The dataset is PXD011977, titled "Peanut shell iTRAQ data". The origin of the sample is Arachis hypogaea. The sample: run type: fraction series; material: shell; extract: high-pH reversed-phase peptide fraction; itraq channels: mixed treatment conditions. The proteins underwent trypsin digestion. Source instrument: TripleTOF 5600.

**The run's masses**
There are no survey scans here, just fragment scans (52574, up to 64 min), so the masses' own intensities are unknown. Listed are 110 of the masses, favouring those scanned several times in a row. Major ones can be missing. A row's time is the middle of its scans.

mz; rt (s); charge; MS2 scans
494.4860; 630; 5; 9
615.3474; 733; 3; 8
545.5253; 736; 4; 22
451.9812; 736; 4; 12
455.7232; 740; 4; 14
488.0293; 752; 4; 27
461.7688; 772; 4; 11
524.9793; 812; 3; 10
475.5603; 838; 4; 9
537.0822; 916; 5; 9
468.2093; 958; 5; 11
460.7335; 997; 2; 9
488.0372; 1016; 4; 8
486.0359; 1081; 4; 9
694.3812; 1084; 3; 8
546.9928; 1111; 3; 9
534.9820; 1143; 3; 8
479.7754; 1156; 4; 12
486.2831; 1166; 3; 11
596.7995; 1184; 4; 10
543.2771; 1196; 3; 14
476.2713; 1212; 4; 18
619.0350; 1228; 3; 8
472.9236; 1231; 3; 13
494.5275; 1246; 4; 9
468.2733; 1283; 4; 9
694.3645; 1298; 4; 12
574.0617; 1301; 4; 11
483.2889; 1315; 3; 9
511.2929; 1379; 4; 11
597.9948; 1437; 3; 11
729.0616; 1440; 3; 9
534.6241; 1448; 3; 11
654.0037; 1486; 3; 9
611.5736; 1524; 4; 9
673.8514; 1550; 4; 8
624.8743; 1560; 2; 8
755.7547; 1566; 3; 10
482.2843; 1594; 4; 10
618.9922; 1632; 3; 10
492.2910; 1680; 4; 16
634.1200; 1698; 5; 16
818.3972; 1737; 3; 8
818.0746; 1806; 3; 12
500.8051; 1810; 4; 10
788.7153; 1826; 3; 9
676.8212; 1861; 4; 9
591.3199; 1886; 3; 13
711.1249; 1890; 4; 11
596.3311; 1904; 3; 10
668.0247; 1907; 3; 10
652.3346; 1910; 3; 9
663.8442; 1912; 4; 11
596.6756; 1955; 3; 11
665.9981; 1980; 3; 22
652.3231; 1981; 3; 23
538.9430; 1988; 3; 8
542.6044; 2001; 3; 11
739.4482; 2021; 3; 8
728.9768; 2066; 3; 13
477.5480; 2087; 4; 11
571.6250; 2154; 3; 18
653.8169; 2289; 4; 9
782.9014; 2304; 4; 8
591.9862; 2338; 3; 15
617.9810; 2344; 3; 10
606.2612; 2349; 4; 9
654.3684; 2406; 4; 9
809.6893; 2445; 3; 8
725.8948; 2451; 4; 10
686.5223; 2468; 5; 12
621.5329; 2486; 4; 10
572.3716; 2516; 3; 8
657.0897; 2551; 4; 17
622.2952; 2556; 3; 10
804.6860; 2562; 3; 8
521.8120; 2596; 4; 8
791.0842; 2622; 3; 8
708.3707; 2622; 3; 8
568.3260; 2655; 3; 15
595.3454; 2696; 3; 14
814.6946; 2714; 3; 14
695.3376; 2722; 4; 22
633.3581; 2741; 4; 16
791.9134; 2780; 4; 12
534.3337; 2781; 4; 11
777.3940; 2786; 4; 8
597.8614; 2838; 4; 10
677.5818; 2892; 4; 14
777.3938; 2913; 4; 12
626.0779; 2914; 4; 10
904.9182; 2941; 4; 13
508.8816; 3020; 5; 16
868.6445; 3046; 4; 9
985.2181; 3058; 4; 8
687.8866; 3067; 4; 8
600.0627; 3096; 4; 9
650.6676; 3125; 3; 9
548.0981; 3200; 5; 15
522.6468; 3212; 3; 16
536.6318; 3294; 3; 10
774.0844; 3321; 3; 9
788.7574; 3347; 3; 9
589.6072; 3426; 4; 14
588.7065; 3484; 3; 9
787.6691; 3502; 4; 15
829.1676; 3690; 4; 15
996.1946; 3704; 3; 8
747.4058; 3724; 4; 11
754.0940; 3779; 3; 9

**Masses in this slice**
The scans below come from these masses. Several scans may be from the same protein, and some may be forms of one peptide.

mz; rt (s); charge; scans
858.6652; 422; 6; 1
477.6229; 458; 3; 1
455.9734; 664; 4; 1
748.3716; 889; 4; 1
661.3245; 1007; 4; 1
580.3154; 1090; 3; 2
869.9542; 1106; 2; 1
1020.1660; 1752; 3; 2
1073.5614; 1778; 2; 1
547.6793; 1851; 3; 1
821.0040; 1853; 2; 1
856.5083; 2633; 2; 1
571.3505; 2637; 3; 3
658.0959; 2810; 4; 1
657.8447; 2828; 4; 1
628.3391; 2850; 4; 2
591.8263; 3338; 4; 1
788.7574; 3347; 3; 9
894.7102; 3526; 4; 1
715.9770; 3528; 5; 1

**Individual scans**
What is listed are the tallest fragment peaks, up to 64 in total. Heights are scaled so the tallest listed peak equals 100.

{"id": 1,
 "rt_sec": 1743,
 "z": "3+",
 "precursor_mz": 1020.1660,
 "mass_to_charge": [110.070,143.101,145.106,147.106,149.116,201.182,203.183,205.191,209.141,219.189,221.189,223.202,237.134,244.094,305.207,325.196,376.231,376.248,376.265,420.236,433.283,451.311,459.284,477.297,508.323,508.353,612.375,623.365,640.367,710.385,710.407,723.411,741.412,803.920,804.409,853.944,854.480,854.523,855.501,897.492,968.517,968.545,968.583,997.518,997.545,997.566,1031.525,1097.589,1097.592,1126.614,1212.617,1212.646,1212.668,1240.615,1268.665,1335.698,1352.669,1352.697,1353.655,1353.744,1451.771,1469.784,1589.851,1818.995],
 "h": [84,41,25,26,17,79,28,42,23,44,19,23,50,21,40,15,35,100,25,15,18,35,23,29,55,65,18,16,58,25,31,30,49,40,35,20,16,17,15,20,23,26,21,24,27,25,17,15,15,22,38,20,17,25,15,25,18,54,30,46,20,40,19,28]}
Assigned peaks: 451.311 is y1 +K(+304.21); 623.365 is y3 +DG; 710.407 is y4 +S; 997.518 is y6 +TW; 1240.615 is y8 +NE; 1589.851 is y11 +HVL; 376.248 is b1 +(+304.21)-A; 477.297 is b2 +T; 640.367 is b3 +Y; 741.412 is b4 +T; 854.480 is b5 +L; 968.545 is b6 +N; 1097.589 is b7 +E; 1212.617 is b8 +D; 803.920 is b12^2+; 1031.525 is b16^2+; 1335.698 is y9-H2O; 459.284 is b2-H2O; 723.411 is b4-H2O; 1352.669 is b10-H2O; 1353.655 is b10-NH3; 612.375 is a3; 110.070 is imm(H)
Peptide: (+304.21)-ATYTLNEDGTVHVLNETWSDGK(+304.21)
Confidence in the match: 99%

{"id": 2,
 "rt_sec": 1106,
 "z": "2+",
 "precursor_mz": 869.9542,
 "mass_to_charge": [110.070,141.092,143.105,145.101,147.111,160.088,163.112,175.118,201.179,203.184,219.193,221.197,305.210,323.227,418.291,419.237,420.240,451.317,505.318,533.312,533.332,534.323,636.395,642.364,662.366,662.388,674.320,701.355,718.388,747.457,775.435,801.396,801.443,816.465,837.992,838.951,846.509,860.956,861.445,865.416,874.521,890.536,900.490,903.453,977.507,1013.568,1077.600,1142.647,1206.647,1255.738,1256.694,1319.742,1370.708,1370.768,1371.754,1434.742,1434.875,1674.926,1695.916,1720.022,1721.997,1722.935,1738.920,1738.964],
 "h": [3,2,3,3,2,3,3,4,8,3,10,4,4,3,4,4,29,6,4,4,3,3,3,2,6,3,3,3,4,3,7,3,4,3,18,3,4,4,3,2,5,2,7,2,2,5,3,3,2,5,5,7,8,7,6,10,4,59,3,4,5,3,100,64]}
Assigned peaks: 175.118 is y1 +R; 718.388 is y7; 865.416 is y8 +M(+15.99); 420.240 is b1 +(+304.21)-D; 533.332 is b2 +I; 662.366 is b3 +E; 775.435 is b4 +L; 874.521 is b5 +V; 701.355 is y7-NH3; 900.490 is y9-CH4SO; 1013.568 is y10-CH4SO; 747.457 is a4; 860.956 is parent-H2O^2+; 861.445 is parent-NH3^2+
Peptide: (+304.21)-DIELVM(+15.99)TQAGVSR
Confidence in the match: 90%

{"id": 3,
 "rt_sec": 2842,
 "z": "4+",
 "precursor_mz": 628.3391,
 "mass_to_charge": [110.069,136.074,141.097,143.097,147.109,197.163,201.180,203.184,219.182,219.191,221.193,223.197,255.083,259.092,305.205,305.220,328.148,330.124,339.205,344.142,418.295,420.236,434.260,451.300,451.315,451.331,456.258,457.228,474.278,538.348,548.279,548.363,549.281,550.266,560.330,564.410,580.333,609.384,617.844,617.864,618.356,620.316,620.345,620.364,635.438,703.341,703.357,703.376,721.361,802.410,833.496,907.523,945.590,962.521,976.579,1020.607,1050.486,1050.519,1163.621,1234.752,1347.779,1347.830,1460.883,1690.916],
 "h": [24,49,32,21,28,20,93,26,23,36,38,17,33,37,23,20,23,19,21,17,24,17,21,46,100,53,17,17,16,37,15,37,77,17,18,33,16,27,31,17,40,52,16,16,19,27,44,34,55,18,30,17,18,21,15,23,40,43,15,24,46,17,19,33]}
Assigned peaks: 451.315 is y1 +K(+304.21); 907.523 is y5; 1020.607 is y6 +I; 617.864 is y8^2+ +DV; 1347.779 is y9 +I; 1460.883 is y10 +L; 1690.916 is y12 +DD; 434.260 is b1 +(+304.21)-E; 549.281 is b2 +D; 620.316 is b3 +A; 721.361 is b4 +T; 1050.486 is b7 +VDD; 703.357 is b4-H2O; 802.410 is b5-H2O; 344.142 is int(DDL); 457.228 is int(DDLI)
Peptide: (+304.21)-EDATVDDLIDVIEGNRK(+304.21)
Confidence in the match: 99%

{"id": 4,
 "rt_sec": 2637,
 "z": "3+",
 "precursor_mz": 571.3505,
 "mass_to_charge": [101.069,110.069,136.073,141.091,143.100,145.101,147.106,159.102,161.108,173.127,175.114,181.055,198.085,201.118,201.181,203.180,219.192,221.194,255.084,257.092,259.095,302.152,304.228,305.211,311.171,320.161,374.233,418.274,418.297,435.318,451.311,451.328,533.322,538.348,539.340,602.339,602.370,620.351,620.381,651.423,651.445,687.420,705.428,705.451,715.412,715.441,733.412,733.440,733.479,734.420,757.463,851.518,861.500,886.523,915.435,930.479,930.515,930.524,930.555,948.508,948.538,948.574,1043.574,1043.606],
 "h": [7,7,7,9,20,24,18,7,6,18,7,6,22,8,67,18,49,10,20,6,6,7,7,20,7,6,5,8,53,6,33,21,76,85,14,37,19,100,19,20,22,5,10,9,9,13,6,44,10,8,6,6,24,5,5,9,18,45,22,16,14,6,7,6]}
Assigned peaks: 451.311 is y1 +K(+304.21); 538.348 is y2 +S; 651.445 is y3 +L; 418.297 is b1 +(+304.21)-L; 533.322 is b2 +D; 620.351 is b3 +S; 733.440 is b4 +L; 861.500 is b5 +Q; 948.538 is b6 +S; 602.339 is b3-H2O; 715.441 is b4-H2O; 930.524 is b6-H2O; 1043.606 is b7-H2O; 305.211 is whole tag
Peptide: (+304.21)-LDSLQSLLSK(+304.21)
Confidence in the match: 99%

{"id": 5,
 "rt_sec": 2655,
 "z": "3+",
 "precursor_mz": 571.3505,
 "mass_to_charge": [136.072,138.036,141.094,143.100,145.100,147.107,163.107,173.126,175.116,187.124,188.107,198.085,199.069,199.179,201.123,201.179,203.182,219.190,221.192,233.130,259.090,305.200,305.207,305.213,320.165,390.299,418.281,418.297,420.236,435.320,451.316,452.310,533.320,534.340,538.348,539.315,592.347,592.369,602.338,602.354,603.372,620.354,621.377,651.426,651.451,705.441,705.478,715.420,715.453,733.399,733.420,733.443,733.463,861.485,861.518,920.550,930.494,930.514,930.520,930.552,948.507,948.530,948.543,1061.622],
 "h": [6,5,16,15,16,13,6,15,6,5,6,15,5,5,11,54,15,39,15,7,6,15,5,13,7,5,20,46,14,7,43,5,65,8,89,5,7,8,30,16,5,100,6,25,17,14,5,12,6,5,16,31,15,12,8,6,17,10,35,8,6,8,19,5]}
Same precursor as scan 4 and at about the same time. The peaks in common include that scan's b1, b2, b3, b4, b5, b6, y1 and y2.
Assigned peaks: 451.316 is y1 +K(+304.21); 538.348 is y2 +S; 651.426 is y3 +L; 418.297 is b1 +(+304.21)-L; 533.320 is b2 +D; 620.354 is b3 +S; 733.443 is b4 +L; 861.485 is b5 +Q; 948.530 is b6 +S; 1061.622 is b7 +L; 602.338 is b3-H2O; 715.420 is b4-H2O; 930.520 is b6-H2O; 390.299 is a1; 592.369 is a3; 705.441 is a4; 173.126 is int(SL-CO); 201.123 is int(SL); 305.213 is whole tag
Peptide: (+304.21)-LDSLQSLLSK(+304.21)
Confidence in the match: 99%

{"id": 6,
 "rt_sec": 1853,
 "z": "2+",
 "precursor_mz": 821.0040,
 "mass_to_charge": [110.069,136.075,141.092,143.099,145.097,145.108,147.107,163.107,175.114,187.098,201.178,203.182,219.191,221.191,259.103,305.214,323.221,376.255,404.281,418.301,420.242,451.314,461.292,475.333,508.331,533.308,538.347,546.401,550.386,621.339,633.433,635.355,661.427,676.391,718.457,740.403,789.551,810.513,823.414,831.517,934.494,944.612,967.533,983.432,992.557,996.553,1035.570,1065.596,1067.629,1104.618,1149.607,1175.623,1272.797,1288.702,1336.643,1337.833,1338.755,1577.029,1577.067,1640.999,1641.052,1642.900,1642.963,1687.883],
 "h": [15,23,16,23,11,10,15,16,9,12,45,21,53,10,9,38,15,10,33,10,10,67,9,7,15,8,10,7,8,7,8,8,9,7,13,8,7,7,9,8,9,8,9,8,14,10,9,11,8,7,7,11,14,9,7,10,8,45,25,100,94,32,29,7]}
Assigned peaks: 451.314 is y1 +K(+304.21); 550.386 is y2 +V; 810.513 is y4 +LM(+15.99); 1067.629 is y7 +SGI; 404.281 is b1 +(+304.21)-V; 661.427 is b4 +GLS; 831.517 is b6 +GI; 944.612 is b7 +L; 546.401 is a3; 305.214 is whole tag
Peptide: (+304.21)-VGLSGILM(+15.99)VK(+304.21)
Confidence in the match: 90%

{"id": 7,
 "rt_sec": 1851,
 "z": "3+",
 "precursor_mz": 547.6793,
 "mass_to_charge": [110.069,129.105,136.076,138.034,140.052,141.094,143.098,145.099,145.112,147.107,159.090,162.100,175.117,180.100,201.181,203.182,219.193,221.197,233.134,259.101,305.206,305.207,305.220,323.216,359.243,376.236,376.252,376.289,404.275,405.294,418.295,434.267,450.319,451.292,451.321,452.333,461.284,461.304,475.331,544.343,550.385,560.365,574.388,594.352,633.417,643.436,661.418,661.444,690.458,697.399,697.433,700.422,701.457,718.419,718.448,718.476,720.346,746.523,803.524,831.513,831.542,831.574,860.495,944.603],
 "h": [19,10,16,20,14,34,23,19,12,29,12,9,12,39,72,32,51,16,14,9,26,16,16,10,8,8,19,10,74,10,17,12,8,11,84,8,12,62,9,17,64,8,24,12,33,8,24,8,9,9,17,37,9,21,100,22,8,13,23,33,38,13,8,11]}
Same neutral mass as scan 6, in a different charge state and at about the same time. Recurring here: that scan's b1, b4, b6, b7, y1 and y2.
Assigned peaks: 451.321 is y1 +K(+304.21); 550.385 is y2 +V; 697.433 is y3 +M(+15.99); 404.275 is b1 +(+304.21)-V; 461.304 is b2 +G; 574.388 is b3 +L; 661.418 is b4 +S; 718.448 is b5 +G; 831.513 is b6 +I; 944.603 is b7 +L; 700.422 is b5-H2O; 376.289 is a1
Peptide: (+304.21)-VGLSGILM(+15.99)VK(+304.21)
Confidence in the match: 99%

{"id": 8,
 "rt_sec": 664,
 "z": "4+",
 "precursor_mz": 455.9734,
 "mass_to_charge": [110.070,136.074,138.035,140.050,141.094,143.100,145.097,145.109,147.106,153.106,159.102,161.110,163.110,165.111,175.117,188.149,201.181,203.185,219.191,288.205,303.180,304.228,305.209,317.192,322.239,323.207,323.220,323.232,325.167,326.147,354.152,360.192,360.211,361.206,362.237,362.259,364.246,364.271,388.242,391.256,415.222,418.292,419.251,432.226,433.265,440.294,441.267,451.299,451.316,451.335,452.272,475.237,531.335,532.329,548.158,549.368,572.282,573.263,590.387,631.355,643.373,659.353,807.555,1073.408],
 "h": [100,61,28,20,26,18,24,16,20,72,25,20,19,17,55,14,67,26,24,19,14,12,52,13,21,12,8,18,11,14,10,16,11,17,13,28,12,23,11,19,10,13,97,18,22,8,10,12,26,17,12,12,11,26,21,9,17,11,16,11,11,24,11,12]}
Assigned peaks: none
Peptide: no reliable match

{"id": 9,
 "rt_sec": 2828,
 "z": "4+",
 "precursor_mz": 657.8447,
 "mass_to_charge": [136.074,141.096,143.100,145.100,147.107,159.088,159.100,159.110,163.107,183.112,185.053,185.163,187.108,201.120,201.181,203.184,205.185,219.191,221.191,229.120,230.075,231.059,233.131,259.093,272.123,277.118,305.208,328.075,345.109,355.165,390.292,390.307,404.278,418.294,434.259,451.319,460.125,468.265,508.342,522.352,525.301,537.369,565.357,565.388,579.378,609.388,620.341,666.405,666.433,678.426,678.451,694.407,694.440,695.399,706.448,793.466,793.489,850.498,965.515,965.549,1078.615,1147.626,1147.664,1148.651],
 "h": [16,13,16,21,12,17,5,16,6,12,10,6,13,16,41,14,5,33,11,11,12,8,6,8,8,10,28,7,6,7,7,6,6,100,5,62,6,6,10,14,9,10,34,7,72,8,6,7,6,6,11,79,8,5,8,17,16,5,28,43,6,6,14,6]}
Assigned peaks: 451.319 is y1 +K(+304.21); 522.352 is y2 +A; 579.378 is y3 +G; 678.451 is y4 +V; 418.294 is b1 +(+304.21)-I; 565.357 is b2 +F; 694.407 is b3 +E; 793.466 is b4 +V; 850.498 is b5 +G; 965.515 is b6 +D; 1078.615 is b7 +I; 1147.626 is b8-H2O; 390.307 is a1; 537.369 is a2; 666.405 is a3; 187.108 is int(SV); 229.120 is int(EV); 230.075 is int(DN); 231.059 is int(DD); 272.123 is int(VGD); 277.118 is int(FE)
Peptide: (+304.21)-IFEVGDISVLDDNNDVGAK(+304.21)
Confidence in the match: 99%

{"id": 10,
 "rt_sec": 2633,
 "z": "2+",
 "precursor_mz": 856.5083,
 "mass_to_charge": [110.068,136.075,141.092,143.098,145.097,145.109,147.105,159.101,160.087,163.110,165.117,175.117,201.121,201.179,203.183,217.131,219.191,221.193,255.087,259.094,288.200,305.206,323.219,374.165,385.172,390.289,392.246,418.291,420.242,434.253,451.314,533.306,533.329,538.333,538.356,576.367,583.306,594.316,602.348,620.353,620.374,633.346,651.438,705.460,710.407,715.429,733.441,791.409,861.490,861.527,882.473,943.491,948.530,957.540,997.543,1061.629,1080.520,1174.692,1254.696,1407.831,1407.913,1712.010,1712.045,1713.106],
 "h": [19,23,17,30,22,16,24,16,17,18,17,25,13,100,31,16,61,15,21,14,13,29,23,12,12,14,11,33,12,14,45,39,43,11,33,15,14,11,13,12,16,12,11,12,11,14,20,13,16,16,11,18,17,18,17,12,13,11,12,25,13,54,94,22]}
Same neutral mass as scan 4, at another charge and at about the same time. Shared peaks include that scan's b2, b3, b4, b5, b6, y1, y2 and y3.
Assigned peaks: 451.314 is y1 +K(+304.21); 538.356 is y2 +S; 651.438 is y3 +L; 418.291 is b1 +(+304.21)-L; 533.329 is b2 +D; 620.353 is b3 +S; 733.441 is b4 +L; 861.490 is b5 +Q; 948.530 is b6 +S; 1061.629 is b7 +L; 1174.692 is b8 +L; 538.333 is y7-NH3^2+; 602.348 is b3-H2O; 715.429 is b4-H2O; 1712.045 is parent
Peptide: (+304.21)-LDSLQSLLSK(+304.21)
Confidence in the match: 99%

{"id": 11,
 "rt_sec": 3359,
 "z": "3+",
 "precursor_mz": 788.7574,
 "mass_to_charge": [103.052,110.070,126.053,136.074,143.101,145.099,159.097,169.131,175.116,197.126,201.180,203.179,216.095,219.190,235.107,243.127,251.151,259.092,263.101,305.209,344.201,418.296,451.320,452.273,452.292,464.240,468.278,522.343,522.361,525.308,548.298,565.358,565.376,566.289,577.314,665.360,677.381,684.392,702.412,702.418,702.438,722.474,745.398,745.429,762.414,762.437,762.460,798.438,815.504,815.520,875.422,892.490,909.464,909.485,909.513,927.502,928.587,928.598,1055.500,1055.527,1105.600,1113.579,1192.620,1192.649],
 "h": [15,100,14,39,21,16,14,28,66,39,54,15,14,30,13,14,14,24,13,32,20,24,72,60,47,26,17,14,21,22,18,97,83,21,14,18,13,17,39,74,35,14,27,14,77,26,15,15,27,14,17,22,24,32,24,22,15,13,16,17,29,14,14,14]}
Assigned peaks: 175.116 is y1 +R; 566.289 is y4 +IYD; 665.360 is y5 +V; 762.414 is y6 +P; 909.485 is y7 +F; 1105.600 is y9 +PV; 1192.649 is y10 +S; 452.273 is b1 +(+304.21)-F; 565.358 is b2 +L; 702.418 is b3 +H; 815.504 is b4 +I; 928.587 is b5 +I; 745.398 is y6-NH3; 110.070 is imm(H); 136.074 is imm(Y); 305.209 is whole tag
Peptide: (+304.21)-FLHIIEDSPVFPVIYDR
Confidence in the match: 99%

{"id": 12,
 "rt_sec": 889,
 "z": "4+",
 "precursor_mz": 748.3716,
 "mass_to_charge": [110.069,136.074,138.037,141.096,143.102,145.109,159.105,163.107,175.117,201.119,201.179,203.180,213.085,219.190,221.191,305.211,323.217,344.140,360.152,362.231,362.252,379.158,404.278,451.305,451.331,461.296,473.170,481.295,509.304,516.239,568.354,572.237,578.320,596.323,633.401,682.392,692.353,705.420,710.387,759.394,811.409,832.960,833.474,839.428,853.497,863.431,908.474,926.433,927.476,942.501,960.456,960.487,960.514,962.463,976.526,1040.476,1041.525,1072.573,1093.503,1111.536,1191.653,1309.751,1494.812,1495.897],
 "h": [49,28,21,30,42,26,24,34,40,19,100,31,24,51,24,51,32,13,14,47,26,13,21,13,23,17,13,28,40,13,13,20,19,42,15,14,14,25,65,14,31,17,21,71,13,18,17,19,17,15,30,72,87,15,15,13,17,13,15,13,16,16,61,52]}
Assigned peaks: 175.117 is y1 +R; 863.431 is y7; 960.487 is y8 +P; 832.960 is y12^2+; 362.231 is b1 +(+304.21)-G; 509.304 is b2 +F; 596.323 is b3 +S; 710.387 is b4 +N; 839.428 is b5 +E; 1040.476 is b7 +SN; 1111.536 is b8 +A; 578.320 is b3-H2O; 692.353 is b4-H2O; 1093.503 is b8-H2O; 360.152 is int(SNAS); 473.170 is int(PDME); 572.237 is int(PDMEV); 705.420 is int(GNTK(+304.21))
Peptide: (+304.21)-GFSNESNASQGNTK(+304.21)PDMEVITR
Confidence in the match: 99%

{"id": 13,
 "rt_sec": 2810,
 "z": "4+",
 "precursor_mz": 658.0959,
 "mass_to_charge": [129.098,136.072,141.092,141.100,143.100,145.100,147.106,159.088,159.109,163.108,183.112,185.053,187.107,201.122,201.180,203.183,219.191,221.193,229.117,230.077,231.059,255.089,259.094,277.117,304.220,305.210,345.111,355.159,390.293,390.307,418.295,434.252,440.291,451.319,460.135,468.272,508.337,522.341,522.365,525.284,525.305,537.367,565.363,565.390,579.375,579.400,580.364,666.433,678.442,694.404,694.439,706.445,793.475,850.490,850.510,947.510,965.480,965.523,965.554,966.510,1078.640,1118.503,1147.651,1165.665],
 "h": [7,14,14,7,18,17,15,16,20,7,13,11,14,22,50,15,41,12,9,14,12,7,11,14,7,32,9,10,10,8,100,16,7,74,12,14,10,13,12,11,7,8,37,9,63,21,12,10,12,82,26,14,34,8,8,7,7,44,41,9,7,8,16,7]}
Assigned peaks: 451.319 is y1 +K(+304.21); 579.375 is y3 +GA; 678.442 is y4 +V; 418.295 is b1 +(+304.21)-I; 565.363 is b2 +F; 694.404 is b3 +E; 793.475 is b4 +V; 850.490 is b5 +G; 965.523 is b6 +D; 947.510 is b6-H2O; 537.367 is a2; 183.112 is int(IS-H2O); 187.107 is int(SV); 201.122 is int(IS); 229.117 is int(EV); 230.077 is int(DN); 231.059 is int(DD); 277.117 is int(FE); 305.210 is whole tag
Peptide: (+304.21)-IFEVGDISVLDDNNDVGAK(+304.21) selected as M+1
Confidence in the match: 50%
Other contenders: (+304.21)-IFEVGDISVLDDNN(+0.98)DVGAK(+304.21) (20%); (+304.21)-IFEVGDISVLDDN(+0.98)NDVGAK(+304.21) (15%)

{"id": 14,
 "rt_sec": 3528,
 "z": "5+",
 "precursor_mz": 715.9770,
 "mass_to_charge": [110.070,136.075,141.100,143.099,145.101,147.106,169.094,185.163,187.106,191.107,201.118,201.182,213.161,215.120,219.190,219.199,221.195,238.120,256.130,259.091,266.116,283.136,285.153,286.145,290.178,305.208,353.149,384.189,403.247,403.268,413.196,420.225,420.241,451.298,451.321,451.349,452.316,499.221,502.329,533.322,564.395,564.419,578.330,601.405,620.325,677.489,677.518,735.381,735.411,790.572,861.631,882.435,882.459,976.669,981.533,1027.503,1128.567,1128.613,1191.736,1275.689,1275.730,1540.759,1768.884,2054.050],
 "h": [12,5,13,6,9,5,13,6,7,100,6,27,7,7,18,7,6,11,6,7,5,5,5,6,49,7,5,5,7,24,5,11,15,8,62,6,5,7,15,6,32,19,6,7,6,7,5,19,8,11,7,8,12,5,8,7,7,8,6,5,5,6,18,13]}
Assigned peaks: 451.321 is y1 +K(+304.21); 564.395 is y2 +I; 420.241 is b1 +(+304.21)-D; 533.322 is b2 +L; 735.381 is b4 +SD; 882.459 is b5 +F; 981.533 is b6 +V; 1128.567 is b7 +F; 1540.759 is b10 +FHQ; 1768.884 is b12 +LD; 2054.050 is b15 +VAD; 1027.503 is b15^2+; 238.120 is int(PAS-H2O); 256.130 is int(PAS); 110.070 is imm(H)
Peptide: (+304.21)-DLSDFVFFHQLDVADPASVASLADFIK(+304.21)
Confidence in the match: 90%

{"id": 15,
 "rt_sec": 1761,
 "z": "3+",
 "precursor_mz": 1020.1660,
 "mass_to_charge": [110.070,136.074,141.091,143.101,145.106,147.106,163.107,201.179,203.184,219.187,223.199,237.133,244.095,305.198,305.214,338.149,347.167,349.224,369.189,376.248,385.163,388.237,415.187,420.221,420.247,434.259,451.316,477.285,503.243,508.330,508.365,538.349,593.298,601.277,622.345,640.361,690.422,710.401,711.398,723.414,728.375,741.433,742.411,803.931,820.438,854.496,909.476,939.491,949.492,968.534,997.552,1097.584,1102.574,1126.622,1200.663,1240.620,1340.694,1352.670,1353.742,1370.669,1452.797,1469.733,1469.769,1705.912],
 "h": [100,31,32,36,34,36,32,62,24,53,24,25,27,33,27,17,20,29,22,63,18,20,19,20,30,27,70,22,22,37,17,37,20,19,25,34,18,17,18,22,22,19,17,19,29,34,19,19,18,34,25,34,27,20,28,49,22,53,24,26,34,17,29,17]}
The same precursor as scan 1 and at about the same time. Shared peaks include scan 1's b1, b3, b5, b6, b7, y1, y4 and y8.
Assigned peaks: 451.316 is y1 +K(+304.21); 508.330 is y2 +G; 710.401 is y4 +SD; 1240.620 is y8; 376.248 is b1 +(+304.21)-A; 640.361 is b3 +TY; 854.496 is b5 +TL; 968.534 is b6 +N; 1097.584 is b7 +E; 1370.669 is b10 +DGT; 1469.733 is b11 +V; 622.345 is b3-H2O; 1352.670 is b10-H2O; 110.070 is imm(H); 136.074 is imm(Y); 305.214 is whole tag
Peptide: (+304.21)-ATYTLNEDGTVHVLNETWSDGK(+304.21)
Confidence in the match: 99%

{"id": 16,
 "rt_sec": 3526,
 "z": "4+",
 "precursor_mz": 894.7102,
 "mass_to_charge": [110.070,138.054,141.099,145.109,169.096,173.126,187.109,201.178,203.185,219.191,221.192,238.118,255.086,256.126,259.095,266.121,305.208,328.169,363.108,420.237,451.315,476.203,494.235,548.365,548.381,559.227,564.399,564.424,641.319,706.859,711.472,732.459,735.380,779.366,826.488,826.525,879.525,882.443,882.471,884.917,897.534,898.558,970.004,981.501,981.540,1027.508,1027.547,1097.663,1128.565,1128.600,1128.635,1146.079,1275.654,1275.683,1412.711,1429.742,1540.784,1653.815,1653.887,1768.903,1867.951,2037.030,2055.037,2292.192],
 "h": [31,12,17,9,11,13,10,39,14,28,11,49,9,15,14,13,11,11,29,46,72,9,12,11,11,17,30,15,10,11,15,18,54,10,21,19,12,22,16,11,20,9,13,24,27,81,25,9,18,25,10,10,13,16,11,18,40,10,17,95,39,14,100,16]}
The same neutral mass as scan 14, in a different charge state and at about the same time. The peaks in common include scan 14's b1, b4, b5, b10, b12, b15^2+, y1 and y2.
Assigned peaks: 451.315 is y1 +K(+304.21); 564.399 is y2 +I; 711.472 is y3 +F; 826.488 is y4 +D; 897.534 is y5 +A; 1097.663 is y7 +SL; 420.237 is b1 +(+304.21)-D; 735.380 is b4 +LSD; 882.443 is b5 +F; 981.501 is b6 +V; 1128.600 is b7 +F; 1275.654 is b8 +F; 1412.711 is b9 +H; 706.859 is b9^2+; 1540.784 is b10 +Q; 1653.887 is b11 +L; 1768.903 is b12 +D; 1867.951 is b13 +V; 970.004 is b14^2+ +A; 1027.508 is b15^2+ +D; 879.525 is y5-H2O; 2037.030 is b15-NH3; 1146.079 is b18-H2O^2+; 169.096 is int(PA); 187.109 is int(SV); 238.118 is int(PAS-H2O); 256.126 is int(PAS); 494.235 is int(HQLD); 110.070 is imm(H)
Peptide: (+304.21)-DLSDFVFFHQLDVADPASVASLADFIK(+304.21)
Confidence in the match: 99%

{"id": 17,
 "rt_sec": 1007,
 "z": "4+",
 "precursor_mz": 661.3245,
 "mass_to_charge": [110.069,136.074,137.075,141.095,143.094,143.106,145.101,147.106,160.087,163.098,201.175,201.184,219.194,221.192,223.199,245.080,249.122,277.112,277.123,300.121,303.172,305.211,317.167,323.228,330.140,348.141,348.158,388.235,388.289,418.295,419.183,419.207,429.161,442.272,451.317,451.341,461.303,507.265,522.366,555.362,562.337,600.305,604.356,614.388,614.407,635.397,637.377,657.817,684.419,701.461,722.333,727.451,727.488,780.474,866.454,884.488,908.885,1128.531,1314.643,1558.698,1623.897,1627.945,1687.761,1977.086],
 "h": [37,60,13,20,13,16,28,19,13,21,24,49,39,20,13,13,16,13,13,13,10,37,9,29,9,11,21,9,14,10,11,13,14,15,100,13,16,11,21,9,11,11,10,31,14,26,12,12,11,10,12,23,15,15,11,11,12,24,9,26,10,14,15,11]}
Assigned peaks: 451.317 is y1 +K(+304.21); 614.388 is y2 +Y; 727.451 is y3 +I; 442.272 is b1 +(+304.21)-H; 555.362 is b2 +L; 884.488 is b5 +EAE; 507.265 is b6^2+ +E; 1128.531 is b7 +D; 600.305 is b8^2+ +A; 657.817 is b9^2+ +D; 722.333 is b10^2+ +E; 1558.698 is b11 +D; 908.885 is b13^2+ +EE; 866.454 is b5-H2O; 110.069 is imm(H); 136.074 is imm(Y); 305.211 is whole tag
Peptide: (+304.21)-HLEAEEDADEDEEVIYK(+304.21)
Confidence in the match: 99%

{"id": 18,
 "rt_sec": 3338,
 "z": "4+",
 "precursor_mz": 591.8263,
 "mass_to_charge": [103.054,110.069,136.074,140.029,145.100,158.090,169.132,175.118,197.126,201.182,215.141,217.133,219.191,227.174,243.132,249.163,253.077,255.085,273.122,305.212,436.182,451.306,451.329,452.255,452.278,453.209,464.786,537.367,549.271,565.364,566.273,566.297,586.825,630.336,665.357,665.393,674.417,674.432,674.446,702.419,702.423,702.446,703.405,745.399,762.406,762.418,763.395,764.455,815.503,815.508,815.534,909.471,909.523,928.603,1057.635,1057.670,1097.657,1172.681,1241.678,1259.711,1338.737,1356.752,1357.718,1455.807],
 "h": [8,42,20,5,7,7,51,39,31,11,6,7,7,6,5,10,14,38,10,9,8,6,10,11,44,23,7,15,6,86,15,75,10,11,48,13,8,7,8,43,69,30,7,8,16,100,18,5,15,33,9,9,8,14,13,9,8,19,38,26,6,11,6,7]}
Same neutral mass as scan 11, in a different charge state and at about the same time. Shared peaks include that scan's b3, b4, b5, y1, y4, y5, y6 and y7.
Assigned peaks: 175.118 is y1 +R; 453.209 is y3 +YD; 566.297 is y4 +I; 665.357 is y5 +V; 762.418 is y6 +P; 909.471 is y7 +F; 452.278 is b1 +(+304.21)-F; 565.364 is b2 +L; 702.423 is b3 +H; 815.508 is b4 +I; 928.603 is b5 +I; 1057.635 is b6 +E; 1172.681 is b7 +D; 586.825 is b7^2+; 1259.711 is b8 +S; 1356.752 is b9 +P; 1455.807 is b10 +V; 158.090 is y1-NH3; 273.122 is y2-NH3; 436.182 is y3-NH3; 549.271 is y4-NH3; 745.399 is y6-NH3; 1241.678 is b8-H2O; 1338.737 is b9-H2O; 537.367 is a2; 674.432 is a3; 169.132 is int(PV-CO); 197.126 is int(PV); 227.174 is int(II); 243.132 is int(IE); 110.069 is imm(H); 136.074 is imm(Y); 305.212 is whole tag
Peptide: (+304.21)-FLHIIEDSPVFPVIYDR
Confidence in the match: 99%

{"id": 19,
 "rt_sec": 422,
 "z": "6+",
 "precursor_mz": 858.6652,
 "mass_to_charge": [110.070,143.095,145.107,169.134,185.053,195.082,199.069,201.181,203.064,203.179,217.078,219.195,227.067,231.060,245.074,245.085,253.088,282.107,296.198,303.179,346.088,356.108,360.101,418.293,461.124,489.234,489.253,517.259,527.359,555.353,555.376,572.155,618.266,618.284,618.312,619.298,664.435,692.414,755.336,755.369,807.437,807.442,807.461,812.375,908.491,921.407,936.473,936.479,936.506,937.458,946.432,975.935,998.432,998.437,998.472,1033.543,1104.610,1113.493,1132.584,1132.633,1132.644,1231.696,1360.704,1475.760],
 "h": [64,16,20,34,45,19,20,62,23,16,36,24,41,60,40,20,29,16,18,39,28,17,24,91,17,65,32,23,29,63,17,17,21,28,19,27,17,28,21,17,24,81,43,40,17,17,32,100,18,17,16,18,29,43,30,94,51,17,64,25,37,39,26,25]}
Assigned peaks: 303.179 is y3 +AGR; 489.234 is y5 +GE; 618.284 is y6 +E; 755.336 is y7 +H; 812.375 is y8 +G; 998.432 is y10 +GE; 418.293 is b1 +(+304.21)-L; 555.353 is b2 +H; 692.414 is b3 +H; 807.442 is b4 +D; 936.479 is b5 +E; 1033.543 is b6 +P; 1132.584 is b7 +V; 1231.696 is b8 +V; 1360.704 is b9 +E; 1475.760 is b10 +D; 527.359 is a2; 908.491 is a5; 1104.610 is a7; 231.060 is int(DD); 296.198 is int(PVV); 346.088 is int(DDD); 360.101 is int(DED); 110.070 is imm(H)
Peptide: (+304.21)-LHHDEPVVEDEDDDEEDDDDDDEDDDK(+304.21)DDDGEGHEGEAGR
Confidence in the match: 90%

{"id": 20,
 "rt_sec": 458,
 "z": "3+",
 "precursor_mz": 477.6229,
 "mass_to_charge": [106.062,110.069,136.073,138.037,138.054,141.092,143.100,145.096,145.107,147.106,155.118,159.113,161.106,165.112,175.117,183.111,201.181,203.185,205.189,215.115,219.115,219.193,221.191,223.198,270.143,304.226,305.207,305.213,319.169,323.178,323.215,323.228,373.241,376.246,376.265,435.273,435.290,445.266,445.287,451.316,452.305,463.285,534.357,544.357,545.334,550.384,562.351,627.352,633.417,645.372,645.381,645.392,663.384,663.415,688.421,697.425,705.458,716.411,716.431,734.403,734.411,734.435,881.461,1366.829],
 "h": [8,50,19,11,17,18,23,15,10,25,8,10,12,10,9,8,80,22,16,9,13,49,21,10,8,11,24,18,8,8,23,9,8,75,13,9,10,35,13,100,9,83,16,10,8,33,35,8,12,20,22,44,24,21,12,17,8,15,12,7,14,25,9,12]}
Assigned peaks: 451.316 is y1 +K(+304.21); 550.384 is y2 +V; 697.425 is y3 +M(+15.99); 376.246 is b1 +(+304.21)-A; 463.285 is b2 +S; 562.351 is b3 +V; 734.435 is b5 +TA; 881.461 is b6 +M(+15.99); 445.266 is b2-H2O; 645.392 is b4-H2O; 716.431 is b5-H2O; 435.290 is a2; 534.357 is a3; 305.213 is whole tag
Peptide: (+304.21)-ASVTAM(+15.99)VK(+304.21)
Confidence in the match: 99%

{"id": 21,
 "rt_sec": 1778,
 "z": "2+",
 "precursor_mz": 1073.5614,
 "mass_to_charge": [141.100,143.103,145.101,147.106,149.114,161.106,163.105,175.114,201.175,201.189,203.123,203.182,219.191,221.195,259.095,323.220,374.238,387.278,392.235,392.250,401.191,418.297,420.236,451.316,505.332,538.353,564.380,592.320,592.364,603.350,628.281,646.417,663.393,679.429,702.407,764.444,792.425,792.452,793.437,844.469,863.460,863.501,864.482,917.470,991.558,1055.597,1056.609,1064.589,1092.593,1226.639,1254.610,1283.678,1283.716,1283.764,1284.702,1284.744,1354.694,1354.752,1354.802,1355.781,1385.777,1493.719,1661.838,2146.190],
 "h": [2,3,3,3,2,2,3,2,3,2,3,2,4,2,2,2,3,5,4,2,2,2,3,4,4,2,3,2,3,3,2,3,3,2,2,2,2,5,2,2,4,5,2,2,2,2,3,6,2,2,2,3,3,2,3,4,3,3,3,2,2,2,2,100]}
Assigned peaks: 387.278 is y3 +VLR; 603.350 is y5 +TD; 917.470 is y8 +ANE; 1283.678 is y12; 1354.752 is y13 +A; 392.250 is b1 +(+304.21)-S; 505.332 is b2 +L; 592.364 is b3 +S; 663.393 is b4 +A; 792.452 is b5 +E; 1055.597 is b8-H2O; 564.380 is a3; 1064.589 is parent-H2O^2+; 2146.190 is parent
Peptide: (+304.21)-SLSAEAPLGVANETDVLR
Confidence in the match: 90%

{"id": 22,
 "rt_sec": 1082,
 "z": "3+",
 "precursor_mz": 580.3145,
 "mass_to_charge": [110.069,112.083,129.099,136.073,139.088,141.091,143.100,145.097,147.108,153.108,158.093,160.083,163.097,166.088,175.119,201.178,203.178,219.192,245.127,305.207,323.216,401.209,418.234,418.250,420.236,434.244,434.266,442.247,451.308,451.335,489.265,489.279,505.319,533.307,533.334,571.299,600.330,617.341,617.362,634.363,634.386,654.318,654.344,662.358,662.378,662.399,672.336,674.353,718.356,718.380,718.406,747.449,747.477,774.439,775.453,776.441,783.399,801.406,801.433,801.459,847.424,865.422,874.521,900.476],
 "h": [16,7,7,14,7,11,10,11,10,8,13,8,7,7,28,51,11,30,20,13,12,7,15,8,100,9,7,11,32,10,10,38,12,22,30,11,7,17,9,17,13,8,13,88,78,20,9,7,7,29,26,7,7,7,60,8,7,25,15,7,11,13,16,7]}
Same neutral mass as scan 2, at another charge and at about the same time. The peaks in common include scan 2's b1, b2, b3, b4, b5, y1, y7 and y8.
Assigned peaks: 175.119 is y1 +R; 418.234 is y4 +GVS; 489.279 is y5 +A; 617.341 is y6 +Q; 718.380 is y7 +T; 865.422 is y8 +M(+15.99); 420.236 is b1 +(+304.21)-D; 533.334 is b2 +I; 662.358 is b3 +E; 775.453 is b4 +L; 874.521 is b5 +V; 158.093 is y1-NH3; 245.127 is y2-NH3; 401.209 is y4-NH3; 847.424 is y8-H2O; 505.319 is a2; 634.363 is a3
Peptide: (+304.21)-DIELVM(+15.99)TQAGVSR
Confidence in the match: 99%

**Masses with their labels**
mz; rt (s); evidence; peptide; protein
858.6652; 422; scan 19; (+304.21)-LHHDEPVVEDEDDDEEDDDDDDEDDDK(+304.21)DDDGEGHEGEAGR; NAC-A/B domain-containing protein (A0A445B167)
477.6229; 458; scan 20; (+304.21)-ASVTAM(+15.99)VK(+304.21); Amine oxidase (A0A445BZ60)
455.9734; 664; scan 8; unknown; -
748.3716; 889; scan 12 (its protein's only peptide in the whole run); (+304.21)-GFSNESNASQGNTK(+304.21)PDMEVITR; Saccharopine dehydrogenase NADP binding domain-containing protein (A0A445DBJ9) (rests on one peptide)
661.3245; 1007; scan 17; (+304.21)-HLEAEEDADEDEEVIYK(+304.21); phenylalanine--tRNA ligase (A0A445EJS6)
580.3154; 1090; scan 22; (+304.21)-DIELVM(+15.99)TQAGVSR; NAC-A/B domain-containing protein (A0A445B167)
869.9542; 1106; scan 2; (+304.21)-DIELVM(+15.99)TQAGVSR; NAC-A/B domain-containing protein (A0A445B167)
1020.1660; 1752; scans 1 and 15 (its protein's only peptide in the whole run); (+304.21)-ATYTLNEDGTVHVLNETWSDGK(+304.21); Lipocalin/cytosolic fatty-acid binding domain-containing protein (A0A445EMX2) (rests on one peptide)
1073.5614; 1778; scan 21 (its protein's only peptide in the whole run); (+304.21)-SLSAEAPLGVANETDVLR; SET domain-containing protein (A0A445DNK4) (rests on one peptide)
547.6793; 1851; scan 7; (+304.21)-VGLSGILM(+15.99)VK(+304.21); Amine oxidase (A0A445BZ60)
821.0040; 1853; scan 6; (+304.21)-VGLSGILM(+15.99)VK(+304.21); Amine oxidase (A0A445BZ60)
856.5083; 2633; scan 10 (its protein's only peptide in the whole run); (+304.21)-LDSLQSLLSK(+304.21); t-SNARE coiled-coil homology domain-containing protein (A0A445EWR8) (rests on one peptide)
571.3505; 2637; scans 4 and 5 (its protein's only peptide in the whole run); (+304.21)-LDSLQSLLSK(+304.21); t-SNARE coiled-coil homology domain-containing protein (A0A445EWR8) (rests on one peptide)
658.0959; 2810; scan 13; (+304.21)-IFEVGDISVLDDNNDVGAK(+304.21) selected as M+1 (modification uncertain); phenylalanine--tRNA ligase (A0A445EJS6)
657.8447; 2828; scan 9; (+304.21)-IFEVGDISVLDDNNDVGAK(+304.21); phenylalanine--tRNA ligase (A0A445EJS6)
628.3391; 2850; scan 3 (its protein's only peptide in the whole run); (+304.21)-EDATVDDLIDVIEGNRK(+304.21); Developmentally-regulated G-protein (A0A444XHH6) (rests on one peptide)
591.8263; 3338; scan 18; (+304.21)-FLHIIEDSPVFPVIYDR; phenylalanine--tRNA ligase (A0A445EJS6)
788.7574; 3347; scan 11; (+304.21)-FLHIIEDSPVFPVIYDR; phenylalanine--tRNA ligase (A0A445EJS6)
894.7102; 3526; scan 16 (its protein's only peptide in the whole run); (+304.21)-DLSDFVFFHQLDVADPASVASLADFIK(+304.21); (+)-neomenthol dehydrogenase (A0A445EH16) (rests on one peptide)
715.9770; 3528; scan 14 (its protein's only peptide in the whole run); (+304.21)-DLSDFVFFHQLDVADPASVASLADFIK(+304.21); (+)-neomenthol dehydrogenase (A0A445EH16) (rests on one peptide)

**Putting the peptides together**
- Scans 2, 19 and 22: 2 peptides of NAC-A/B domain-containing protein (Ahy_A10g046983, A0A445B167). These scans cover residues 19-58 and 168-180 of its 203 residues.
- Scans 6, 7 and 20: 2 peptides of Amine oxidase (Ahy_A08g040399, A0A445BZ60). These scans cover residues 141-148 and 486-495 of its 737 residues.
- Scans 9, 11, 13, 17 and 18: 3 peptides of phenylalanine--tRNA ligase (Ahy_A01g000278, A0A445EJS6). These scans cover residues 50-66, 213-229 and 497-515 of its 614 residues.